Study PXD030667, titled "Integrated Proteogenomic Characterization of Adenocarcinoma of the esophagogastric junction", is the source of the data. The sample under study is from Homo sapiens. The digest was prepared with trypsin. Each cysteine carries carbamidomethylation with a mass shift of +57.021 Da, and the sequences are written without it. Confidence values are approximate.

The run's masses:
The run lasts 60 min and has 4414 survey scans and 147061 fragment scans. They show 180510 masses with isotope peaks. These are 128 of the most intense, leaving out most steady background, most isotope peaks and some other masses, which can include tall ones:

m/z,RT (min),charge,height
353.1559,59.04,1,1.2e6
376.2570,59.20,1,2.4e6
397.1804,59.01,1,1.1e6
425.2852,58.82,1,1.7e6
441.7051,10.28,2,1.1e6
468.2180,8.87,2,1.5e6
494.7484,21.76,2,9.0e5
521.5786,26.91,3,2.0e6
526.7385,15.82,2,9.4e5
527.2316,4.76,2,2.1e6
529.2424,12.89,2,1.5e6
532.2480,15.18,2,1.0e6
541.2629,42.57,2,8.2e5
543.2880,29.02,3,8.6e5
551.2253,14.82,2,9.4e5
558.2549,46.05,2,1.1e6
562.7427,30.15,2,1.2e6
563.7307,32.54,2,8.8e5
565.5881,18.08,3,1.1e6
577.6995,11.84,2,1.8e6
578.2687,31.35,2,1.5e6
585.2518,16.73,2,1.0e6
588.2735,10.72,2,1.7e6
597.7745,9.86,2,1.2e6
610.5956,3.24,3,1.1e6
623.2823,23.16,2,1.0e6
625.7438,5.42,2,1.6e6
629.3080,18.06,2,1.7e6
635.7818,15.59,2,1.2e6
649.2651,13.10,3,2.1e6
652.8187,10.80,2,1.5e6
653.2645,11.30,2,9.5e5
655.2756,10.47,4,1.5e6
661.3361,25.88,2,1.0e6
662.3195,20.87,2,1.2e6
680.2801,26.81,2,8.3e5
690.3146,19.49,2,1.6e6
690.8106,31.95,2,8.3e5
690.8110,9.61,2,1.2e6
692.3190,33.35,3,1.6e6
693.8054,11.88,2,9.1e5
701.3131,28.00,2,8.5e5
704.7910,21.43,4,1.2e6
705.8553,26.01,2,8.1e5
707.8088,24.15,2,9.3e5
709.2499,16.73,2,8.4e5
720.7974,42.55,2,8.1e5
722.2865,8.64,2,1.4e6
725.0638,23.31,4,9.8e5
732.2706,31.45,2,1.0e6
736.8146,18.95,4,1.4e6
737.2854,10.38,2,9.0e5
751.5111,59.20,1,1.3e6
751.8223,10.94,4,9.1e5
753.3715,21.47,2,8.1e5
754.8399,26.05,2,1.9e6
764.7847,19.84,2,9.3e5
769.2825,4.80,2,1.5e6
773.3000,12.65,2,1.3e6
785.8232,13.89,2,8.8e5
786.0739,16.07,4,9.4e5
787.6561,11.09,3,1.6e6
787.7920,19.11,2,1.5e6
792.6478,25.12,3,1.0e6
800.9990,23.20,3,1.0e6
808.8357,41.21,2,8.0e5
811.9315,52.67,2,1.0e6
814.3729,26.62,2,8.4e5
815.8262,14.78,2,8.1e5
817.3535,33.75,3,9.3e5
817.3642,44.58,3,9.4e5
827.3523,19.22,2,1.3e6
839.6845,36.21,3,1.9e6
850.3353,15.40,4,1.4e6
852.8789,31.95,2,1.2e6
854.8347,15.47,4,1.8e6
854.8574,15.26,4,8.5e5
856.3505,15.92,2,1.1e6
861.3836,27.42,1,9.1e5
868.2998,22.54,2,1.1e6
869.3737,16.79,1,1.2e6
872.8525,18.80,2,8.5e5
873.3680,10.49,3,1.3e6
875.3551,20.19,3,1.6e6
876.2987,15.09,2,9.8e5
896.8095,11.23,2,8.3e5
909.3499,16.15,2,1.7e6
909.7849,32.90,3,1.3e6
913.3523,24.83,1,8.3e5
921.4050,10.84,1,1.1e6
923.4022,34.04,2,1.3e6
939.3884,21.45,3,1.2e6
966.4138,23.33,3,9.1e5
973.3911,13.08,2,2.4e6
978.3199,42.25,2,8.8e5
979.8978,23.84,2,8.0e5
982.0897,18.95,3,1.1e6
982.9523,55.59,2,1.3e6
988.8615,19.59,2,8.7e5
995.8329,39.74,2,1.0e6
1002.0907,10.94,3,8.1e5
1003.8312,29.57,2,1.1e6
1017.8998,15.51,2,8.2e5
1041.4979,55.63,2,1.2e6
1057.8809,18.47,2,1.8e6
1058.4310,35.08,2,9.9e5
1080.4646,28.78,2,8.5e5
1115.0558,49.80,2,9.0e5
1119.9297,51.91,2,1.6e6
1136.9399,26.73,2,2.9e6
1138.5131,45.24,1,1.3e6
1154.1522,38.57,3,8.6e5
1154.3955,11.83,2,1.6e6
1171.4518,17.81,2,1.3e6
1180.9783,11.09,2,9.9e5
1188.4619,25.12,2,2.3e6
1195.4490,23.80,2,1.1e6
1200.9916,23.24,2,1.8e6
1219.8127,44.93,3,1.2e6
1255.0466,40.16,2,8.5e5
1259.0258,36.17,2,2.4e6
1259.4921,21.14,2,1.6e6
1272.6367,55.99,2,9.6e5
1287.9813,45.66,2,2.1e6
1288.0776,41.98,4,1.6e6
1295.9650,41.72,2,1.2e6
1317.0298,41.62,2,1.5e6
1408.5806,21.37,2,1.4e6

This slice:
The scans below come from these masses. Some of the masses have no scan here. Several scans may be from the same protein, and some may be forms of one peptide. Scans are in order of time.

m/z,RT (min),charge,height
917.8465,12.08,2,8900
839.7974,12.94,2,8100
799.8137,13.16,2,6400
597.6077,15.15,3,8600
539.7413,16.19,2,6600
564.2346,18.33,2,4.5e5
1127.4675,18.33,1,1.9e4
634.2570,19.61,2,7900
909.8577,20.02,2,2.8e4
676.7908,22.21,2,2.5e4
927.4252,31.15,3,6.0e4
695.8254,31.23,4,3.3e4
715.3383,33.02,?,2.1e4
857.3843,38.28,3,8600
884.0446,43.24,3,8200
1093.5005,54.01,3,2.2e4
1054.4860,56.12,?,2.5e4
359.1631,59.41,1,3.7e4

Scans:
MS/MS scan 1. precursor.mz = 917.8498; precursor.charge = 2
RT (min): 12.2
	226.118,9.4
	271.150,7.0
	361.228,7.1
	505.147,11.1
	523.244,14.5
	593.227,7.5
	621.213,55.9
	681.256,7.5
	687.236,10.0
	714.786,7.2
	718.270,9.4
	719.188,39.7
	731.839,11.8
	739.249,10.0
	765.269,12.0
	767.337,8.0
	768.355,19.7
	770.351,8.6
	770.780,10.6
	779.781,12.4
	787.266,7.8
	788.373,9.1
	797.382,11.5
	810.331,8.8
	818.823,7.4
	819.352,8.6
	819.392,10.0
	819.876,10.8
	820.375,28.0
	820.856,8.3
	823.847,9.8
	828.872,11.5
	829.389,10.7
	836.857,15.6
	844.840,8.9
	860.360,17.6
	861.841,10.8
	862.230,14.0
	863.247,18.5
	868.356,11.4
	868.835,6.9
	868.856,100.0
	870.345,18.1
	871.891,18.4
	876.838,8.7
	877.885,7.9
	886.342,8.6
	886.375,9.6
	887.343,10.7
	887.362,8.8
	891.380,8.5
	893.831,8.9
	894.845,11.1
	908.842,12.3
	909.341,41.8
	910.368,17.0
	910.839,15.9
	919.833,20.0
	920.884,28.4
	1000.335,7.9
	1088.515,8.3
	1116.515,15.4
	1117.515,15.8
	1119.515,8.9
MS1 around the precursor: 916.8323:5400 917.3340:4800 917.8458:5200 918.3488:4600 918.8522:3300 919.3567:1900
Match: RNS(ph)NS(ph)PPSPSSM(ox)NQR (probable, 90%)
Interpreted peaks:
- 271.150: b2
- 621.213: b5-H3PO4
- 718.270: b6-H3PO4
- 719.188: b5
- 868.856: precursor-H3PO4++
- 908.842: precursor-H2O++
- 909.341: precursor-NH3++
- 1000.335: b8
- 1116.515: y10
- 1117.515: y10 13C

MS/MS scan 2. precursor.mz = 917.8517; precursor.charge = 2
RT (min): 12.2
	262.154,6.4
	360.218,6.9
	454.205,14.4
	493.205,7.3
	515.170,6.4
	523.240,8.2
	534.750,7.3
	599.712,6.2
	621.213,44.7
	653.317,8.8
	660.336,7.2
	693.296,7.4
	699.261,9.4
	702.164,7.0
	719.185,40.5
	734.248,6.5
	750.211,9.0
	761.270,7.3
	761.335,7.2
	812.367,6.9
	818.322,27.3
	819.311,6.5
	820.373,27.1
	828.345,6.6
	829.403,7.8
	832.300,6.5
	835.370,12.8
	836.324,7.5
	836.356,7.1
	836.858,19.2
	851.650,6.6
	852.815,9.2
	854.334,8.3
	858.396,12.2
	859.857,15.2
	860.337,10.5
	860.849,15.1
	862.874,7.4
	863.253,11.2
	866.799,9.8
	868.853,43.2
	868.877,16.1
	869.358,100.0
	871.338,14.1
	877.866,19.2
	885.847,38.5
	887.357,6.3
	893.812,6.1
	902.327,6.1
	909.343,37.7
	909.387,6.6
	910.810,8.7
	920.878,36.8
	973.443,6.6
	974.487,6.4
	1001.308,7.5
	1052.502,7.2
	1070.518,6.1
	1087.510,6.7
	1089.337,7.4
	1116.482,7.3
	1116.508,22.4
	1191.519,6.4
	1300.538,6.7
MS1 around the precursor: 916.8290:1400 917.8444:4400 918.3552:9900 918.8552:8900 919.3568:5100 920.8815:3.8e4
Match: RNS(ph)NS(ph)PPSPSSM(ox)NQR (possible, 60%); else another sequence or form (possible, 40%)
Interpreted peaks:
- 621.213: b5-H3PO4
- 702.164: b5-NH3
- 719.185: b5
- 835.370: y7
- 868.853: precursor-H3PO4++
- 885.847: precursor-CH4SO++
- 909.343: precursor-NH3++
- 1116.508: y10

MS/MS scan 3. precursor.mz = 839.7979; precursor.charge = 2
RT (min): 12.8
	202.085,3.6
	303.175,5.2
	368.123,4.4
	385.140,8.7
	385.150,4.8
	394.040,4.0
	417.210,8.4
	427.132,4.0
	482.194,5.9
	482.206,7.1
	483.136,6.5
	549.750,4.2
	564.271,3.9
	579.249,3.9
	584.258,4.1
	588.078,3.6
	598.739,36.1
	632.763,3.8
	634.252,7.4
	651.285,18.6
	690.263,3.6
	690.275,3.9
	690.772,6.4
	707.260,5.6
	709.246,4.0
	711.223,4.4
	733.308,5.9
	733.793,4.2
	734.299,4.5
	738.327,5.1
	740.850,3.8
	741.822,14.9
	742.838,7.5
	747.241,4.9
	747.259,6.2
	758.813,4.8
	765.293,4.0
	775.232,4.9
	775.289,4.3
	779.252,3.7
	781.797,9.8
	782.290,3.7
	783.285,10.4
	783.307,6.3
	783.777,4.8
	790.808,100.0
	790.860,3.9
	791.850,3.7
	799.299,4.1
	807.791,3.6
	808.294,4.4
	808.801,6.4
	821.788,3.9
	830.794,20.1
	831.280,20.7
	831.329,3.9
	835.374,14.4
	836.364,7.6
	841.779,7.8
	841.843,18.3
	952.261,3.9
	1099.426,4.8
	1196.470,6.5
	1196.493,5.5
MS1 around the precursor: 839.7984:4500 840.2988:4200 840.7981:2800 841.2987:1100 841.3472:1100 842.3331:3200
Match: NSNS(ph)PPS(ph)PSSM(ox)NQR (probable, 95%)
Interpreted peaks:
- 202.085: b2
- 303.175: y2
- 385.150: b4-H3PO4
- 482.194: b5-H3PO4
- 549.750: y10-H3PO4++
- 579.249: b6-H3PO4
- 598.739: y10++
- 634.252: y5-NH3
- 651.285: y5
- 690.275: y12-H3PO4++
- 690.772: y12-H3PO4++ 13C
- 733.793: y13-H3PO4++
- 734.299: y13-H3PO4++ 13C
- 738.327: y6
- 790.808: precursor-H3PO4++
- 830.794: precursor-H2O++
- 831.280: precursor-NH3++
- 835.374: y7
- 1099.426: y9
- 1196.470: y10

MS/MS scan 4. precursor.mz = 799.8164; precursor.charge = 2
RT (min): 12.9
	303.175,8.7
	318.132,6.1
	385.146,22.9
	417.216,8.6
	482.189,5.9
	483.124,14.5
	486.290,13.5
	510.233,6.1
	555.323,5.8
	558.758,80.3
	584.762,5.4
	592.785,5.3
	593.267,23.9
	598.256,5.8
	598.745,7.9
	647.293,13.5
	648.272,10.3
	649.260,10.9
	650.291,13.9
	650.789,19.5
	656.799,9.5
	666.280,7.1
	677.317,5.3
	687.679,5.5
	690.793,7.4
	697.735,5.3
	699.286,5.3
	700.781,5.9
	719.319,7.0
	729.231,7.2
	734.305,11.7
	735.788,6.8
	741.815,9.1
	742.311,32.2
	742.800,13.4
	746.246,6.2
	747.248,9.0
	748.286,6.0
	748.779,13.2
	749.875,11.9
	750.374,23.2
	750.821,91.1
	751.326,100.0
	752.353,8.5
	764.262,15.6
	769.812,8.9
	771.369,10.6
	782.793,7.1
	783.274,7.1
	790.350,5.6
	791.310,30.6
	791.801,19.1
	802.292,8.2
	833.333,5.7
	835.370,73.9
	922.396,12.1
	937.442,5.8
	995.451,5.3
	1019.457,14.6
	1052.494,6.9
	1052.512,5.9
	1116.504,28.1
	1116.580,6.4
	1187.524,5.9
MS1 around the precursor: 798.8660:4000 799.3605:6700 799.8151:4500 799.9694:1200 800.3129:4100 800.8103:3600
Compared with scan 3, this peptide measures about 79.96 Da lighter. Shared peaks include that scan's y2 and y7. Moved by the same mass, divided by the ion's charge: that scan's y9 to 1019.457, y10 to 1116.504, y10++ to 558.758.
Match: NSNS(ph)PPSPSSM(ox)NQR (confident, 98%)
Interpreted peaks:
- 303.175: y2
- 385.146: b4-H3PO4
- 417.216: y3
- 483.124: b4
- 510.233: y9++
- 558.758: y10++
- 593.267: y11-H3PO4++
- 650.291: y12-H3PO4++
- 650.789: y12-H3PO4++ 13C
- 666.280: b7-H3PO4
- 699.286: y12++
- 742.800: y13++
- 746.246: b7-H2O
- 747.248: b7-NH3
- 750.821: precursor-H3PO4++
- 751.326: precursor-H3PO4++ 13C
- 764.262: b7
- 771.369: y7-CH4SO
- 791.310: precursor-NH3++
- 835.370: y7
- 922.396: y8
- 1019.457: y9
- 1052.512: y10-CH4SO
- 1116.504: y10

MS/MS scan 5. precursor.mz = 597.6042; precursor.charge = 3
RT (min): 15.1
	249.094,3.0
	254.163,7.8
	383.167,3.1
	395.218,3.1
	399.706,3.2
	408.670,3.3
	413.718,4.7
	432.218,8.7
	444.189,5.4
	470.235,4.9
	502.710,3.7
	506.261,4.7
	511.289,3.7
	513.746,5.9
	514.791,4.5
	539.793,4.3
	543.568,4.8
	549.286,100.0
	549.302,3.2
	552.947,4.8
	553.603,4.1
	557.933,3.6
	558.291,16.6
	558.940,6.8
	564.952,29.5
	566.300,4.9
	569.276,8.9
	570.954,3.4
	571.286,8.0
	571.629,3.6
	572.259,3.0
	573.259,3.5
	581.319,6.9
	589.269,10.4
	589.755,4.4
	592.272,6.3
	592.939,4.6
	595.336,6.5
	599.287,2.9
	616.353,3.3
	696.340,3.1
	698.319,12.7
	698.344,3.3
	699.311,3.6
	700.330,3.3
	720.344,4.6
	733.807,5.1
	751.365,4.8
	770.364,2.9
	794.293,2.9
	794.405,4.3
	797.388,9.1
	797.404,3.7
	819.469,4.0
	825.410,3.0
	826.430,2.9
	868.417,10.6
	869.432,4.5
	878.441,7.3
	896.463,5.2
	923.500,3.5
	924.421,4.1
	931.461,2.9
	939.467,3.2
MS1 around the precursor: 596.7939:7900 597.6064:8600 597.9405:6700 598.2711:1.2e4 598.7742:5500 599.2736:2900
Match: RPASVS(ph)SSAAVEHEQR (possible, 50%); else RPASVSS(ph)SAAVEHEQR (unlikely, 30%); else RPAS(ph)VSSSAAVEHEQR (unlikely, 15%); else RPASVSSS(ph)AAVEHEQR (unlikely, 5%)
The fragments leave the site open.
Interpreted peaks under the best match:
- 254.163: b2
- 383.167: b7++
- 432.218: y3
- 470.235: y8++
- 511.289: b5
- 513.746: y9++
- 564.952: precursor-H3PO4+++
- 569.276: y4
- 698.319: y5
- 720.344: y14-H3PO4++
- 733.807: y13++
- 797.388: y6
- 825.410: b9-H3PO4
- 868.417: y7
- 896.463: b10-H3PO4
- 939.467: y8

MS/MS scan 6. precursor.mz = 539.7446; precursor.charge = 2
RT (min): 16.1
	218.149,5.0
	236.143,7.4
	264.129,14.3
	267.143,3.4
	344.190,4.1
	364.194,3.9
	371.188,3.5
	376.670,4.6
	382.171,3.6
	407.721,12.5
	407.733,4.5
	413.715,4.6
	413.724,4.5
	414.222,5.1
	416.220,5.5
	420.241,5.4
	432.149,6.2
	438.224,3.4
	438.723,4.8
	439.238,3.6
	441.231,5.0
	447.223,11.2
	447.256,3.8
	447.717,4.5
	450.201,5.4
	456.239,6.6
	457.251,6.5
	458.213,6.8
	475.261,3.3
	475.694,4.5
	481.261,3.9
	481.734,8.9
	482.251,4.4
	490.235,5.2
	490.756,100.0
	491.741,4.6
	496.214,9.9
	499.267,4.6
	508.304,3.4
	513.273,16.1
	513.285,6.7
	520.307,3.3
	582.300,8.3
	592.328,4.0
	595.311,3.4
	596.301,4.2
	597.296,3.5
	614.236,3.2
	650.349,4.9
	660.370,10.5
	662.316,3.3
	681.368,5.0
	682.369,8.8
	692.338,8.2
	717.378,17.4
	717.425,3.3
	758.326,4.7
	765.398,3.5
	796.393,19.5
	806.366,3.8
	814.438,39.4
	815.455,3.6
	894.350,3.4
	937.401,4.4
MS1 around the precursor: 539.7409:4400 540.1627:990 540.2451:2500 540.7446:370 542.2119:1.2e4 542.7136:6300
Match: S(ph)PPGAAASAAAK (confident, 99%)
Interpreted peaks:
- 218.149: y2
- 407.721: y10++
- 447.256: y5
- 490.756: precursor-H3PO4++
- 614.236: b7-H2O
- 660.370: y8
- 692.338: b9-H3PO4
- 717.378: y9
- 814.438: y10

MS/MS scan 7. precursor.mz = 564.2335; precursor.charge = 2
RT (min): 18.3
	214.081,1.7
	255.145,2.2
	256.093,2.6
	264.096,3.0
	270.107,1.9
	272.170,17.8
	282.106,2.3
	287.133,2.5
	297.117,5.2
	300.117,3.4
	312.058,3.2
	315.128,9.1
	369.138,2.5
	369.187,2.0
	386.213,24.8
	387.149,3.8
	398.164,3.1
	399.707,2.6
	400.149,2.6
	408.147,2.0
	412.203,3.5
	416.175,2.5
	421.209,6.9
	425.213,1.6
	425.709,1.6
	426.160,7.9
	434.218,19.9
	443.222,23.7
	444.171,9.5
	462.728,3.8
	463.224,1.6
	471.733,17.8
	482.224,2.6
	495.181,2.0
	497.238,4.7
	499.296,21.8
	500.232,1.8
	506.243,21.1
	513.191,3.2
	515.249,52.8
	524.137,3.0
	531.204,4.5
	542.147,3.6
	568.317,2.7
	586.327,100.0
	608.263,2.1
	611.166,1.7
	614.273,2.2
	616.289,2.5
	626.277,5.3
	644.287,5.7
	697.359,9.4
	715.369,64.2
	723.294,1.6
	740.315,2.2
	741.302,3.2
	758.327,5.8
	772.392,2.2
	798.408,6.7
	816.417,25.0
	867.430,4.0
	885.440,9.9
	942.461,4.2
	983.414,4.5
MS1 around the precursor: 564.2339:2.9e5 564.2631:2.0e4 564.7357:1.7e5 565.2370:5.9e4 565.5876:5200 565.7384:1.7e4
Match: SGS(ph)TESLNPR (confident, 99%)
Interpreted peaks:
- 214.081: b3-H3PO4
- 255.145: y2-NH3
- 272.170: y2
- 312.058: b3
- 315.128: b4-H3PO4
- 369.187: y3-NH3
- 386.213: y3
- 399.707: y7-H2O++
- 443.222: y8-H3PO4++
- 444.171: b5-H3PO4
- 471.733: y9-H3PO4++
- 499.296: y4
- 515.249: precursor-H3PO4++
- 524.137: b5-H2O
- 531.204: b6-H3PO4
- 542.147: b5
- 568.317: y5-H2O
- 586.327: y5
- 611.166: b6-H2O
- 644.287: b7-H3PO4
- 697.359: y6-H2O
- 715.369: y6
- 758.327: b8-H3PO4
- 798.408: y7-H2O
- 816.417: y7
- 885.440: y8-H3PO4
- 942.461: y9-H3PO4
- 983.414: y8

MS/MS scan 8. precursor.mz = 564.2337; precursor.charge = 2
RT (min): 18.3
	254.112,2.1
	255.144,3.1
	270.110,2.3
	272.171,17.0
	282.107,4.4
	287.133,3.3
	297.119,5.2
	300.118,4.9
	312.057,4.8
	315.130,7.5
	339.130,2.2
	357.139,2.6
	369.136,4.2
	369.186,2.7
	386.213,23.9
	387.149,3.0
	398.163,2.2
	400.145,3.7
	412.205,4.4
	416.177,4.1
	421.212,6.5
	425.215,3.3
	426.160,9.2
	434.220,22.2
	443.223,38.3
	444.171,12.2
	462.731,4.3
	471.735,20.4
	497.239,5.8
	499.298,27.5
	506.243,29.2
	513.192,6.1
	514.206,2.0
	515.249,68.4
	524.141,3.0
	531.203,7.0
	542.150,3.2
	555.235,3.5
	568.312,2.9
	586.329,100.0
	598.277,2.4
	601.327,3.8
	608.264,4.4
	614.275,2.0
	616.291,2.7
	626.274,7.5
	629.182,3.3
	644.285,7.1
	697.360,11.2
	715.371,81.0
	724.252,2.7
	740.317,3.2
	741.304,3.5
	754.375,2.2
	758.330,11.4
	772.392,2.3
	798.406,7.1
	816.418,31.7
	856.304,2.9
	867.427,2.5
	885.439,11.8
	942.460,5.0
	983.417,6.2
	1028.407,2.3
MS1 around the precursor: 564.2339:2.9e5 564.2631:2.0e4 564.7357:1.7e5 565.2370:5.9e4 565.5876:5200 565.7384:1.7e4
Same precursor as scan 7 and at about the same time. Shared peaks include scan 7's b5, y2, y3, y4, y5, y6, y7 and y8.
Match: SGS(ph)TESLNPR (confident, 99%)
Interpreted peaks:
- 255.144: y2-NH3
- 272.171: y2
- 312.057: b3
- 315.130: b4-H3PO4
- 369.186: y3-NH3
- 386.213: y3
- 443.223: y8-H3PO4++
- 444.171: b5-H3PO4
- 471.735: y9-H3PO4++
- 499.298: y4
- 515.249: precursor-H3PO4++
- 524.141: b5-H2O
- 531.203: b6-H3PO4
- 542.150: b5
- 555.235: precursor-H2O++
- 586.329: y5
- 629.182: b6
- 644.285: b7-H3PO4
- 697.360: y6-H2O
- 715.371: y6
- 724.252: b7-H2O
- 758.330: b8-H3PO4
- 798.406: y7-H2O
- 816.418: y7
- 856.304: b8
- 885.439: y8-H3PO4
- 942.460: y9-H3PO4
- 983.417: y8

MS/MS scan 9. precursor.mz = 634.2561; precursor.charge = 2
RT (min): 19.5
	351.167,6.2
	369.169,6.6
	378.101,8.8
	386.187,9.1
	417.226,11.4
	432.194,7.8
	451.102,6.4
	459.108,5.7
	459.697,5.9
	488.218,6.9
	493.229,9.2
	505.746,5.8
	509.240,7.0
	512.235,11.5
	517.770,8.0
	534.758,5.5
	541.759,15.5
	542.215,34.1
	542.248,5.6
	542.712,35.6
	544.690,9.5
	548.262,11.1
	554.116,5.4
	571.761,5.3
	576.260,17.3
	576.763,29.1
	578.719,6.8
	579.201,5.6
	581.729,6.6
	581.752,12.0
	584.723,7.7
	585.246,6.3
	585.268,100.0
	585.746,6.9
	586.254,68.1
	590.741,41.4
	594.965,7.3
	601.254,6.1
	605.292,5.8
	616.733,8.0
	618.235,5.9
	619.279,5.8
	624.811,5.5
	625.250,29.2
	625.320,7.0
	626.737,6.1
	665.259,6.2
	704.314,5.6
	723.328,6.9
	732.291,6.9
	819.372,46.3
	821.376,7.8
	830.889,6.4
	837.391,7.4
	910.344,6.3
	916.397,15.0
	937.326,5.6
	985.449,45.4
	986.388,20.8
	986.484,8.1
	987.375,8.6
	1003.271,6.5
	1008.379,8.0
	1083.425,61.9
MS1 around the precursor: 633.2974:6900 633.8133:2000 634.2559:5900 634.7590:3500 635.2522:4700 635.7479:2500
Match: SPPS(ph)PSSMNQR (possible, 50%); else another sequence or form (possible, 50%)
Interpreted peaks:
- 351.167: b4-H3PO4
- 417.226: y3
- 493.229: y9-H3PO4++
- 541.759: y10-H3PO4++
- 542.215: y9++
- 542.712: y9++ 13C
- 548.262: y4
- 581.729: y10-H2O++
- 585.268: precursor-H3PO4++
- 590.741: y10++
- 625.250: precursor-H2O++
- 704.314: y6-H2O
- 819.372: y7
- 985.449: y9-H3PO4
- 986.388: y8
- 1083.425: y9

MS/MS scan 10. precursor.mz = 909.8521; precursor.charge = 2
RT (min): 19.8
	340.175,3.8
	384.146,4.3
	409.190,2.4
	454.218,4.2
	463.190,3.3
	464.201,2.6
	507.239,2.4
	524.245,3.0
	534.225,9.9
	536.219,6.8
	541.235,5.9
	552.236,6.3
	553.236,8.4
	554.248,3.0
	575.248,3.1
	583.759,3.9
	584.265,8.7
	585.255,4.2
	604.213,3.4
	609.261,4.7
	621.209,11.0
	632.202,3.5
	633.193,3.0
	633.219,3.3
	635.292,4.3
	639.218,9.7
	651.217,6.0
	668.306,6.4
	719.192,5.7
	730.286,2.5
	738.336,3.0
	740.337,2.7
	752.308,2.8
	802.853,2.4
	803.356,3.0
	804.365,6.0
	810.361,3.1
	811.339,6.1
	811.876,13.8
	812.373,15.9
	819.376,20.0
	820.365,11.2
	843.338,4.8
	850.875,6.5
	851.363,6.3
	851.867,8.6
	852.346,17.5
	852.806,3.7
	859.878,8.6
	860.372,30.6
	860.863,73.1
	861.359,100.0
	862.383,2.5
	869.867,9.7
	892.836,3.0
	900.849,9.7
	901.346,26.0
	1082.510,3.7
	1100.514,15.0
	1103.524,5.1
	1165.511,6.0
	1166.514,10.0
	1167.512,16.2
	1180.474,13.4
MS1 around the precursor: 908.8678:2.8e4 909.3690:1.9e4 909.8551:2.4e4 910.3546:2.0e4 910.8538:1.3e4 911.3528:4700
Match: RNS(ph)NS(ph)PPSPSSMNQR (probable, 85%); else RNS(ph)NSPPS(ph)PSSMNQR (unlikely, 5%)
The fragments leave the site open.
Interpreted peaks under the best match:
- 340.175: b3-H3PO4
- 454.218: b4-H3PO4
- 621.209: b5-H3PO4
- 635.292: y5
- 719.192: b5
- 819.376: y7
- 860.863: precursor-H3PO4++
- 861.359: precursor-H3PO4++ 13C
- 900.849: precursor-H2O++
- 901.346: precursor-NH3++
- 1082.510: y10-H2O
- 1100.514: y10

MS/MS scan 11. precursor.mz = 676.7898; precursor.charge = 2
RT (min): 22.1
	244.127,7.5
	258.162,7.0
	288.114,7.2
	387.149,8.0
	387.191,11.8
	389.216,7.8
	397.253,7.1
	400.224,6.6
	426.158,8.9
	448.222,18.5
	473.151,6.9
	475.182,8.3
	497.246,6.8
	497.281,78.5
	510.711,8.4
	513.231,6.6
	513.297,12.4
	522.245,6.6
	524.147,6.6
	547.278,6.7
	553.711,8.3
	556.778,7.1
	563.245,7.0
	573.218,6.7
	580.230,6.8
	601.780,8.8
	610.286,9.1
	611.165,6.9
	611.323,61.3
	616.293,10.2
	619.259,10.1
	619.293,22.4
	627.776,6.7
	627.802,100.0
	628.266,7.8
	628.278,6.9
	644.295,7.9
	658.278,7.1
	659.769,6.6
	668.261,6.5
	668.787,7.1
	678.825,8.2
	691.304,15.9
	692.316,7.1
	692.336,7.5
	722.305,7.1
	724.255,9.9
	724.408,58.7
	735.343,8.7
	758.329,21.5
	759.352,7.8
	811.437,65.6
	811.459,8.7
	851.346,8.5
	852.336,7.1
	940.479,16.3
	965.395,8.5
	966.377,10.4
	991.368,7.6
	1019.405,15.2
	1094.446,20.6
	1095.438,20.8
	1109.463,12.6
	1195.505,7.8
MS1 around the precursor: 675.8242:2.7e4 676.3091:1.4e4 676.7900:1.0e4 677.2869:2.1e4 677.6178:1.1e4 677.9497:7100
Match: S(ph)GSTESLNPRPQ (possible, 40%); else SGS(ph)TESLNPRPQ (possible, 40%); else SGST(ph)ESLNPRPQ (unlikely, 15%)
The fragments leave the site open.
Interpreted peaks under the best match:
- 244.127: y2
- 400.224: y3
- 497.281: y4
- 611.165: b6-H2O
- 611.323: y5
- 627.802: precursor-H3PO4++
- 724.255: b7-H2O
- 724.408: y6
- 758.329: b8-H3PO4
- 811.437: y7
- 940.479: y8
- 1109.463: b10

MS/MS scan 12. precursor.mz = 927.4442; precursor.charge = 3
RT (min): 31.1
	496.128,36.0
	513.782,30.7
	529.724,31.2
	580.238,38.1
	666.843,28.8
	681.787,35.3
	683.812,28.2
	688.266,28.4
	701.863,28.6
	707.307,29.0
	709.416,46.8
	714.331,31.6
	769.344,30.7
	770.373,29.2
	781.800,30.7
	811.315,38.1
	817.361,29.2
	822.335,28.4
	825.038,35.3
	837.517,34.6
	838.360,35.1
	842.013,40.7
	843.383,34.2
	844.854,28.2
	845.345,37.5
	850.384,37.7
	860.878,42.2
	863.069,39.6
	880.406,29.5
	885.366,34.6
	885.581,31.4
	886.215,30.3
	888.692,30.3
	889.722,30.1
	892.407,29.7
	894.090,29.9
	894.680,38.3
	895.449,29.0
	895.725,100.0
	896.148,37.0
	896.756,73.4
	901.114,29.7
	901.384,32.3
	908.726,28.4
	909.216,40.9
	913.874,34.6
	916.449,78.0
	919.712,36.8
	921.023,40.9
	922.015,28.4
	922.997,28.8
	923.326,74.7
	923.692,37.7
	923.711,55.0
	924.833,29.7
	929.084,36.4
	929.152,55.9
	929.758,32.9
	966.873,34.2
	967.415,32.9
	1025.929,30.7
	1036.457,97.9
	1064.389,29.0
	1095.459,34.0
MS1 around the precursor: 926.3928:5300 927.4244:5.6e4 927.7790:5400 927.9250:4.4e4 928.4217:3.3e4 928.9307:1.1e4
Match: AHGCFPEGRS(ph)PPGAAASAAAKPPPLSAK (possible, 50%); else AHGCFPEGRSPPGAAAS(ph)AAAKPPPLSAK (unlikely, 10%); else another sequence or form (possible, 40%)
The fragments leave the site open.
Interpreted peaks under the best match:
- 709.416: y7
- 822.335: b16++
- 837.517: y8
- 901.384: b18++
- 1036.457: b21++

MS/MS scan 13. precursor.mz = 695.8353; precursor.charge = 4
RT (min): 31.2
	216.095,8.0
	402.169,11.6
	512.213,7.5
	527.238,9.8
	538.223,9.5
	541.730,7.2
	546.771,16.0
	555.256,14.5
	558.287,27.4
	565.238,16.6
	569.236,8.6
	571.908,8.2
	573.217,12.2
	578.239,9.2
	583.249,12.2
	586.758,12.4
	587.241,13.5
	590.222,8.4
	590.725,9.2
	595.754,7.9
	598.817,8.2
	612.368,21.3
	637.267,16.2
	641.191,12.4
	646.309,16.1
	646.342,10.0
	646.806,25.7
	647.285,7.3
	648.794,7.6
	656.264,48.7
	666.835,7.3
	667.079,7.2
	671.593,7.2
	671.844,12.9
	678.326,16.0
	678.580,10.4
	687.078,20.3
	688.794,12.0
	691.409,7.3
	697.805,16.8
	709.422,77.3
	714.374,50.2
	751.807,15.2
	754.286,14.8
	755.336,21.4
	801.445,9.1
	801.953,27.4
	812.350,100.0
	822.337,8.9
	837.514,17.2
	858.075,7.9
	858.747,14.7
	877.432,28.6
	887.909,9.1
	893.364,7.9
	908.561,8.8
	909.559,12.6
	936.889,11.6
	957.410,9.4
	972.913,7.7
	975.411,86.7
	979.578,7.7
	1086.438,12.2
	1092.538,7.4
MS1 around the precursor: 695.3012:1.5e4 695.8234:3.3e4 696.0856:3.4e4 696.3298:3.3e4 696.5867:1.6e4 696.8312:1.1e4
Match: AHGCFPEGRS(ph)PPGAAASAAAKPPPLSAK (probable, 85%); else another sequence or form (unlikely, 15%)
Interpreted peaks:
- 573.217: b5
- 590.222: b10++
- 590.725: b10++ 13C
- 612.368: y6
- 691.409: y7-H2O
- 709.422: y7
- 801.445: y18++
- 822.337: b16++
- 837.514: y8
- 858.075: y26+++
- 887.909: b19-H3PO4++
- 908.561: y9
- 936.889: b19++
- 979.578: y10

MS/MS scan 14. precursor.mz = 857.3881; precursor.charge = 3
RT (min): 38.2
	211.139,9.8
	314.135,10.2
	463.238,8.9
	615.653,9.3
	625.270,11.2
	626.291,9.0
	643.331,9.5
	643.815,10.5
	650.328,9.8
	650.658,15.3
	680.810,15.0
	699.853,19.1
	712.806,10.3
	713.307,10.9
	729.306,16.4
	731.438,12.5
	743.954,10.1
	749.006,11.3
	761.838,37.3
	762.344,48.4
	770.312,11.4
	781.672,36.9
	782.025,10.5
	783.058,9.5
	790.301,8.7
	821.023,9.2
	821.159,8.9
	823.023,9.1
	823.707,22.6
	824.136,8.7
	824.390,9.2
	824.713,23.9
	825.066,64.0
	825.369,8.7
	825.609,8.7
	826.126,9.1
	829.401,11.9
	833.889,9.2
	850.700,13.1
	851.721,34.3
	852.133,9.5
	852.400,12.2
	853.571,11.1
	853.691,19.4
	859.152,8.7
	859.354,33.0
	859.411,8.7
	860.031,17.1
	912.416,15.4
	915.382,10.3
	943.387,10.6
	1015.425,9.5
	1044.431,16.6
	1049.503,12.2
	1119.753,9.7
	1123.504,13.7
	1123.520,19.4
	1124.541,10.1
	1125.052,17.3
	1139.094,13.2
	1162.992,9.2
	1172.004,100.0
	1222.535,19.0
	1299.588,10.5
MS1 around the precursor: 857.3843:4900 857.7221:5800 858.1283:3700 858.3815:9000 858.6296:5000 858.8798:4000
Match: KVPSEASFSDVHLEEGESNS(ph)LTK (possible, 45%); else KVPSEASFSDVHLEEGES(ph)NSLTK (unlikely, 30%); else KVPSEASFSDVHLEEGESNSLT(ph)K (unlikely, 15%)
The fragments leave the site open.
Interpreted peaks under the best match:
- 314.135: int(PSE)
- 625.270: y5-NH3
- 729.306: y6
- 761.838: y13++
- 762.344: y13++ 13C
- 781.672: y21+++
- 829.401: b8-NH3
- 851.721: precursor-NH3+++
- 912.416: b17-H2O++
- 915.382: y8
- 1015.425: y18++
- 1044.431: y9
- 1162.992: y21-H2O++
- 1172.004: y21++

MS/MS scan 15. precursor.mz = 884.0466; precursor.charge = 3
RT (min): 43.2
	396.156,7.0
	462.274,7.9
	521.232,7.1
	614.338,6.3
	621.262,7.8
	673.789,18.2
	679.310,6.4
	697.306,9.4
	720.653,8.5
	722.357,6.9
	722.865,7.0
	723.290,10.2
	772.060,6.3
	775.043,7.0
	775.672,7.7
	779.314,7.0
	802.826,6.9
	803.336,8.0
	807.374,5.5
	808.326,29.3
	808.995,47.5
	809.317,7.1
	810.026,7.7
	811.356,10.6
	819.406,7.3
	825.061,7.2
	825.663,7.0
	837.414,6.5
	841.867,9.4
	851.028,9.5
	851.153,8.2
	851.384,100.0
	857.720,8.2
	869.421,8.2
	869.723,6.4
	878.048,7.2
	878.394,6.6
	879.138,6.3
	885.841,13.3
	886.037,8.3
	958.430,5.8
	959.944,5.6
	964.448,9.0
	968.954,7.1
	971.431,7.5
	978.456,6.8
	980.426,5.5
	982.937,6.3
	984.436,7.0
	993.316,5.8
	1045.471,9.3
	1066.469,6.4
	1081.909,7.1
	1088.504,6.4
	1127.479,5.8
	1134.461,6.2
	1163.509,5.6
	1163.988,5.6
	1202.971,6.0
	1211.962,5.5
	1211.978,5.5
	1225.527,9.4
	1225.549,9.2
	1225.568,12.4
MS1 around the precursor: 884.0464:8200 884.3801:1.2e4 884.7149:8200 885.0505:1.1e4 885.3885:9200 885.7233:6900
Match: KVPS(ph)EASFS(ph)DVHLEEGESNSLTK (unlikely, 25%); else KVPS(ph)EAS(ph)FSDVHLEEGESNSLTK (unlikely, 25%); else KVPSEAS(ph)FS(ph)DVHLEEGESNSLTK (unlikely, 10%); else LDGASDNRERAY(ph)EHSAYGHHER (unlikely, 5%); else another sequence or form (unlikely, 35%)
Interpreted peaks under the best match:
- 621.262: b5
- 673.789: b12-H3PO4++
- 779.314: b13++
- 808.326: y21+++
- 851.384: precursor-H3PO4+++
- 878.048: precursor-H2O+++
- 964.448: y9
- 1202.971: y21-H2O++
- 1211.978: y21++

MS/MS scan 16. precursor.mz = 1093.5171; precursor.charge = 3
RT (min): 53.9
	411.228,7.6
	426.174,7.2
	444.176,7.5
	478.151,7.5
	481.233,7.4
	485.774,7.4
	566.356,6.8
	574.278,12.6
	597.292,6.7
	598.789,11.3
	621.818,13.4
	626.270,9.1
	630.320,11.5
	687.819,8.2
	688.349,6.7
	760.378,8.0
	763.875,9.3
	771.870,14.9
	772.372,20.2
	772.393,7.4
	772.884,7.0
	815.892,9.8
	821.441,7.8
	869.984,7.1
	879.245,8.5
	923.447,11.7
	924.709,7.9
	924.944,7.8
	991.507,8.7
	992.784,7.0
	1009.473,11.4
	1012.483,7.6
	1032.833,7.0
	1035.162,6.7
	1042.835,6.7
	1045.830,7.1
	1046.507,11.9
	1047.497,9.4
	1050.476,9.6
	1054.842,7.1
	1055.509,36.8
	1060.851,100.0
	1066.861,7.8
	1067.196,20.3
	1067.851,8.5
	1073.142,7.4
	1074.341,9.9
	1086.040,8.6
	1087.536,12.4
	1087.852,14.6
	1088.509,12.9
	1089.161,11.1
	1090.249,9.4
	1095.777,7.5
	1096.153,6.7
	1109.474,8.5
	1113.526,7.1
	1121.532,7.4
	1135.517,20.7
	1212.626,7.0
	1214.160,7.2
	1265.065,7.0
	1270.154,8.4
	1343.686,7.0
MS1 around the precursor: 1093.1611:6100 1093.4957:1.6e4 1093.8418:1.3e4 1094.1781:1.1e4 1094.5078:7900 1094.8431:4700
Match: S(ph)GSTESLNPRPQTTISPADLHGMWYPTVR (unlikely, 15%); else SGSTESLNPRPQTTIS(ph)PADLHGMWYPTVR (unlikely, 15%); else SGSTES(ph)LNPRPQTTISPADLHGMWYPTVR (unlikely, 10%); else SGS(ph)TESLNPRPQTTISPADLHGMWYPTVR (unlikely, 5%); else another sequence or form (possible, 55%)
The fragments leave the site open.
Interpreted peaks under the best match:
- 444.176: b5-H3PO4
- 621.818: y10-NH3++
- 630.320: y10++
- 771.870: y13++
- 772.372: y13++ 13C
- 821.441: y6
- 1009.473: y8
- 1060.851: precursor-H3PO4+++
- 1087.852: precursor-NH3+++
- 1109.474: b10
- 1135.517: b21++

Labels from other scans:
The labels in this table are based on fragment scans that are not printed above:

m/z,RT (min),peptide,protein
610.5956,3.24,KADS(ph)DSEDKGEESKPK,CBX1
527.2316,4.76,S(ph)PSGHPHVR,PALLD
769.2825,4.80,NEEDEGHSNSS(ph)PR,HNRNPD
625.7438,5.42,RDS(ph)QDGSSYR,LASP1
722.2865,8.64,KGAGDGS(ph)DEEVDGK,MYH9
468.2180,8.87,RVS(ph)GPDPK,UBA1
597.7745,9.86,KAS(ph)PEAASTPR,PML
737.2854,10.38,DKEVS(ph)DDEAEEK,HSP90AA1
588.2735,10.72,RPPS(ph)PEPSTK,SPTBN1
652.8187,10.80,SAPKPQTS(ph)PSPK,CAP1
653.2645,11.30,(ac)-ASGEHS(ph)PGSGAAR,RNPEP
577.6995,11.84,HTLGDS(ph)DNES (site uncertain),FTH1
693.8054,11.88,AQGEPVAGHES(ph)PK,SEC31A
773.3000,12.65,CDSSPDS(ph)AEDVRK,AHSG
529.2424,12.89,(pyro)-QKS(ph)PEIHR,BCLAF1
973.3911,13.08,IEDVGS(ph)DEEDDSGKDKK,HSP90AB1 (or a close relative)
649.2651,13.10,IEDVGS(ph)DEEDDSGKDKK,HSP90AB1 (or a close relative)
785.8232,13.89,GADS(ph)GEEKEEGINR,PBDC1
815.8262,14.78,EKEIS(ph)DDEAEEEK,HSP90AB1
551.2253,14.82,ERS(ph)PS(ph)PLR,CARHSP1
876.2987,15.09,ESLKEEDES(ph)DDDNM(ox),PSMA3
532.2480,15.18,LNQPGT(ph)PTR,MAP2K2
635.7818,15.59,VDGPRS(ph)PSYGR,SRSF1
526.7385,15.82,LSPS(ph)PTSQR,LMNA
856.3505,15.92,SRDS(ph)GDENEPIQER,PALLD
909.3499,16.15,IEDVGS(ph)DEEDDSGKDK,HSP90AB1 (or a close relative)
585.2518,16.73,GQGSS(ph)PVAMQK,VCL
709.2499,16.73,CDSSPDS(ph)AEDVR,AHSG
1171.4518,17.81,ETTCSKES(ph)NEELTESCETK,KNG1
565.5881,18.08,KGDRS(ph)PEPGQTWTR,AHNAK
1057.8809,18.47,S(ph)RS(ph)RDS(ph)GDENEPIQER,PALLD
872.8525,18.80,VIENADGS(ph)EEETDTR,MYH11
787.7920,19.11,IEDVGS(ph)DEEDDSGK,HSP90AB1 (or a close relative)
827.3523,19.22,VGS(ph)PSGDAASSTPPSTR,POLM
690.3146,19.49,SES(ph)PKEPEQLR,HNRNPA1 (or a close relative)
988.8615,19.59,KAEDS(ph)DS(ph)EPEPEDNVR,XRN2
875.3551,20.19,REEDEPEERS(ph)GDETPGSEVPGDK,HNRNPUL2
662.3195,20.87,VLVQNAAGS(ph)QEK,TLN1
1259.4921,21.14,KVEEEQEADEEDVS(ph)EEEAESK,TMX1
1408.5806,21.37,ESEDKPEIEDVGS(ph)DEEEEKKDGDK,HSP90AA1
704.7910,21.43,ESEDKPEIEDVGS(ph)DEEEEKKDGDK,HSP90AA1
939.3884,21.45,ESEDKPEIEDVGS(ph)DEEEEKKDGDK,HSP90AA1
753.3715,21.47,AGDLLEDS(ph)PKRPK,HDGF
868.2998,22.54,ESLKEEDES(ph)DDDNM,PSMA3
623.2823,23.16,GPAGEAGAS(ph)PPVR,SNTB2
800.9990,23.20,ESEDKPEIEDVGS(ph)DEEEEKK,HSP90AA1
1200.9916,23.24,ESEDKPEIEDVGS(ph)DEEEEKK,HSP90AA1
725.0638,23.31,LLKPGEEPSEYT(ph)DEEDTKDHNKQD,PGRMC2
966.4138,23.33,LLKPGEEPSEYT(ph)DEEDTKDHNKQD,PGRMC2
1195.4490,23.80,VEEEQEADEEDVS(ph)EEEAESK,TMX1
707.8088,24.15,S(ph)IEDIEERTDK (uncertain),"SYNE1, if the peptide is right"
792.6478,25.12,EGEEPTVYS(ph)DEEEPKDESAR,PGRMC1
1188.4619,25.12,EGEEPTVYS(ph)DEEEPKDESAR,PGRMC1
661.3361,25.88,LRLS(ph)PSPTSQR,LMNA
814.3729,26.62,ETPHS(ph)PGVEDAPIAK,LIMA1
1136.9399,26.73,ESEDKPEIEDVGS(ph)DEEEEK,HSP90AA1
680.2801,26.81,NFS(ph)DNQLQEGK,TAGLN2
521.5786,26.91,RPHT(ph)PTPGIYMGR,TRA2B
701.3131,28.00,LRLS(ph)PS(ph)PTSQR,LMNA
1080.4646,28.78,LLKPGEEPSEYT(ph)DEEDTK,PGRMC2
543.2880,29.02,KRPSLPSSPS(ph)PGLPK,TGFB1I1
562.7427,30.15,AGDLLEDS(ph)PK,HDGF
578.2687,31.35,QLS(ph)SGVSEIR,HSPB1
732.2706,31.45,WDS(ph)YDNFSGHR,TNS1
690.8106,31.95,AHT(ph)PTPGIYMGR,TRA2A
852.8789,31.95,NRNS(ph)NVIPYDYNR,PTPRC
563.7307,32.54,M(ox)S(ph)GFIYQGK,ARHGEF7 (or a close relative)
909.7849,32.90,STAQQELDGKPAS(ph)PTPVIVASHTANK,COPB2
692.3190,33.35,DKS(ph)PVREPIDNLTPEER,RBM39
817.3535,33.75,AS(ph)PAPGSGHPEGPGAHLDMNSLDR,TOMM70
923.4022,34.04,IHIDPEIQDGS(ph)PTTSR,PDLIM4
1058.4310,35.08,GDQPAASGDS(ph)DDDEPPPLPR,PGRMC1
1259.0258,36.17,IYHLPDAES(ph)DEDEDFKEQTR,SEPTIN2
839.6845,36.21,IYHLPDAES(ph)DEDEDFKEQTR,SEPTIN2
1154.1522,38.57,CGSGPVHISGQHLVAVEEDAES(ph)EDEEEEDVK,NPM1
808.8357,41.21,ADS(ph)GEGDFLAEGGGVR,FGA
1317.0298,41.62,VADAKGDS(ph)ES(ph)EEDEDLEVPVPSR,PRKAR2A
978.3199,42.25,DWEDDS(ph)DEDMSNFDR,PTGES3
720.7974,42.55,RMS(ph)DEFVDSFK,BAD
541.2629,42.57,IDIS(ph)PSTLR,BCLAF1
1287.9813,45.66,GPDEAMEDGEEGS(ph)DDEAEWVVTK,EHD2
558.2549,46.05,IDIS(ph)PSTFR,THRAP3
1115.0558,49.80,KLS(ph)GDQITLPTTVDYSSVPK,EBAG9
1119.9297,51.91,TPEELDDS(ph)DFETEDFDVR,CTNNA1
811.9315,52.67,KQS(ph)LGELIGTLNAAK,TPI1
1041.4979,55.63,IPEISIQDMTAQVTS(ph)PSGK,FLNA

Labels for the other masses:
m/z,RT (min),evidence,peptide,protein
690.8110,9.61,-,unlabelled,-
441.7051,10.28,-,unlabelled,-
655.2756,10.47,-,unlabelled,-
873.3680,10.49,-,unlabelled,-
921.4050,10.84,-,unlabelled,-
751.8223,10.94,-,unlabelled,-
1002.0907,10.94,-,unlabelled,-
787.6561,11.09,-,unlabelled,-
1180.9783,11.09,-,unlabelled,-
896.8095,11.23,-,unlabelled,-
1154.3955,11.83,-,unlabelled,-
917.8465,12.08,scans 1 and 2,RNS(ph)NS(ph)PPSPSSM(ox)NQR,IRF2BP2
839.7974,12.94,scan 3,NSNS(ph)PPS(ph)PSSM(ox)NQR,IRF2BP2
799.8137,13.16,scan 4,NSNS(ph)PPSPSSM(ox)NQR,IRF2BP2
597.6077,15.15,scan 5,RPASVS(ph)SSAAVEHEQR (site uncertain),IRF2BP2
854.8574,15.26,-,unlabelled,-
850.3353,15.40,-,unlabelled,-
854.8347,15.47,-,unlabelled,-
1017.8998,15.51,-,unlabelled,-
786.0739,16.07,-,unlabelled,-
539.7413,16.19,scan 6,S(ph)PPGAAASAAAK,IRF2BP2
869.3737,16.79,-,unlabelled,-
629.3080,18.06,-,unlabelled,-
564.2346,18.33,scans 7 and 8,SGS(ph)TESLNPR,COG3
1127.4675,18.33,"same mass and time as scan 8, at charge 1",SGS(ph)TESLNPR,COG3
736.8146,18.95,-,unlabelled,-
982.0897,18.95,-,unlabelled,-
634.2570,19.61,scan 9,SPPS(ph)PSSMNQR (uncertain),"IRF2BP2, if the peptide is right"
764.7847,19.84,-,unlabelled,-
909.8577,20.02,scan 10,RNS(ph)NS(ph)PPSPSSMNQR (site uncertain),IRF2BP2
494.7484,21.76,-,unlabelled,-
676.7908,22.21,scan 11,S(ph)GSTESLNPRPQ (site uncertain),COG3
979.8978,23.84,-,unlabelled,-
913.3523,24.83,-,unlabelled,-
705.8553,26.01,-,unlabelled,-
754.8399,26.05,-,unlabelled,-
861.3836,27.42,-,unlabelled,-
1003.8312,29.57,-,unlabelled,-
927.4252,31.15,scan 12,AHGCFPEGRS(ph)PPGAAASAAAKPPPLSAK (only a guess),"IRF2BP2, if the peptide is right"
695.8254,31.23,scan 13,AHGCFPEGRS(ph)PPGAAASAAAKPPPLSAK,IRF2BP2
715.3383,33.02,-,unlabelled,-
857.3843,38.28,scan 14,KVPSEASFSDVHLEEGESNS(ph)LTK (site uncertain),COG3
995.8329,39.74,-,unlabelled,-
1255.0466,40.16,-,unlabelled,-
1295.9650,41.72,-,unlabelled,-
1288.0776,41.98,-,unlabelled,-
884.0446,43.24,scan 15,KVPS(ph)EASFS(ph)DVHLEEGESNSLTK (only a guess),"COG3, if the peptide is right"
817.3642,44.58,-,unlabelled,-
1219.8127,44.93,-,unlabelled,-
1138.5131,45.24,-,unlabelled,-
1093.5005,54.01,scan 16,S(ph)GSTESLNPRPQTTISPADLHGMWYPTVR (only a guess),"COG3, if the peptide is right"
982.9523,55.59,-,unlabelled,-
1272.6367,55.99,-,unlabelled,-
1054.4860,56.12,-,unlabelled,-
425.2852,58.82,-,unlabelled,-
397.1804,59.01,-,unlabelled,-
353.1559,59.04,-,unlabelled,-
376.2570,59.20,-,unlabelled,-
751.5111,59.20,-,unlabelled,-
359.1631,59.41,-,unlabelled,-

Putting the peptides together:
- Scans 1, 3, 4, 5, 6, 10 and 13: 5 peptides of Interferon regulatory factor 2-binding protein 2 (IRF2BP2, Q7Z5L9). These scans cover residues 62-89, 237-252 and 453-467 of its 587 residues. Scans 2, 9 and 12 may belong here too.
- Scans 7, 8, 11 and 14: 3 peptides of Conserved oligomeric Golgi complex subunit 3 (COG3, Q96JB2). These scans cover residues 508-542 of its 828 residues. Scans 15 and 16 may belong here too.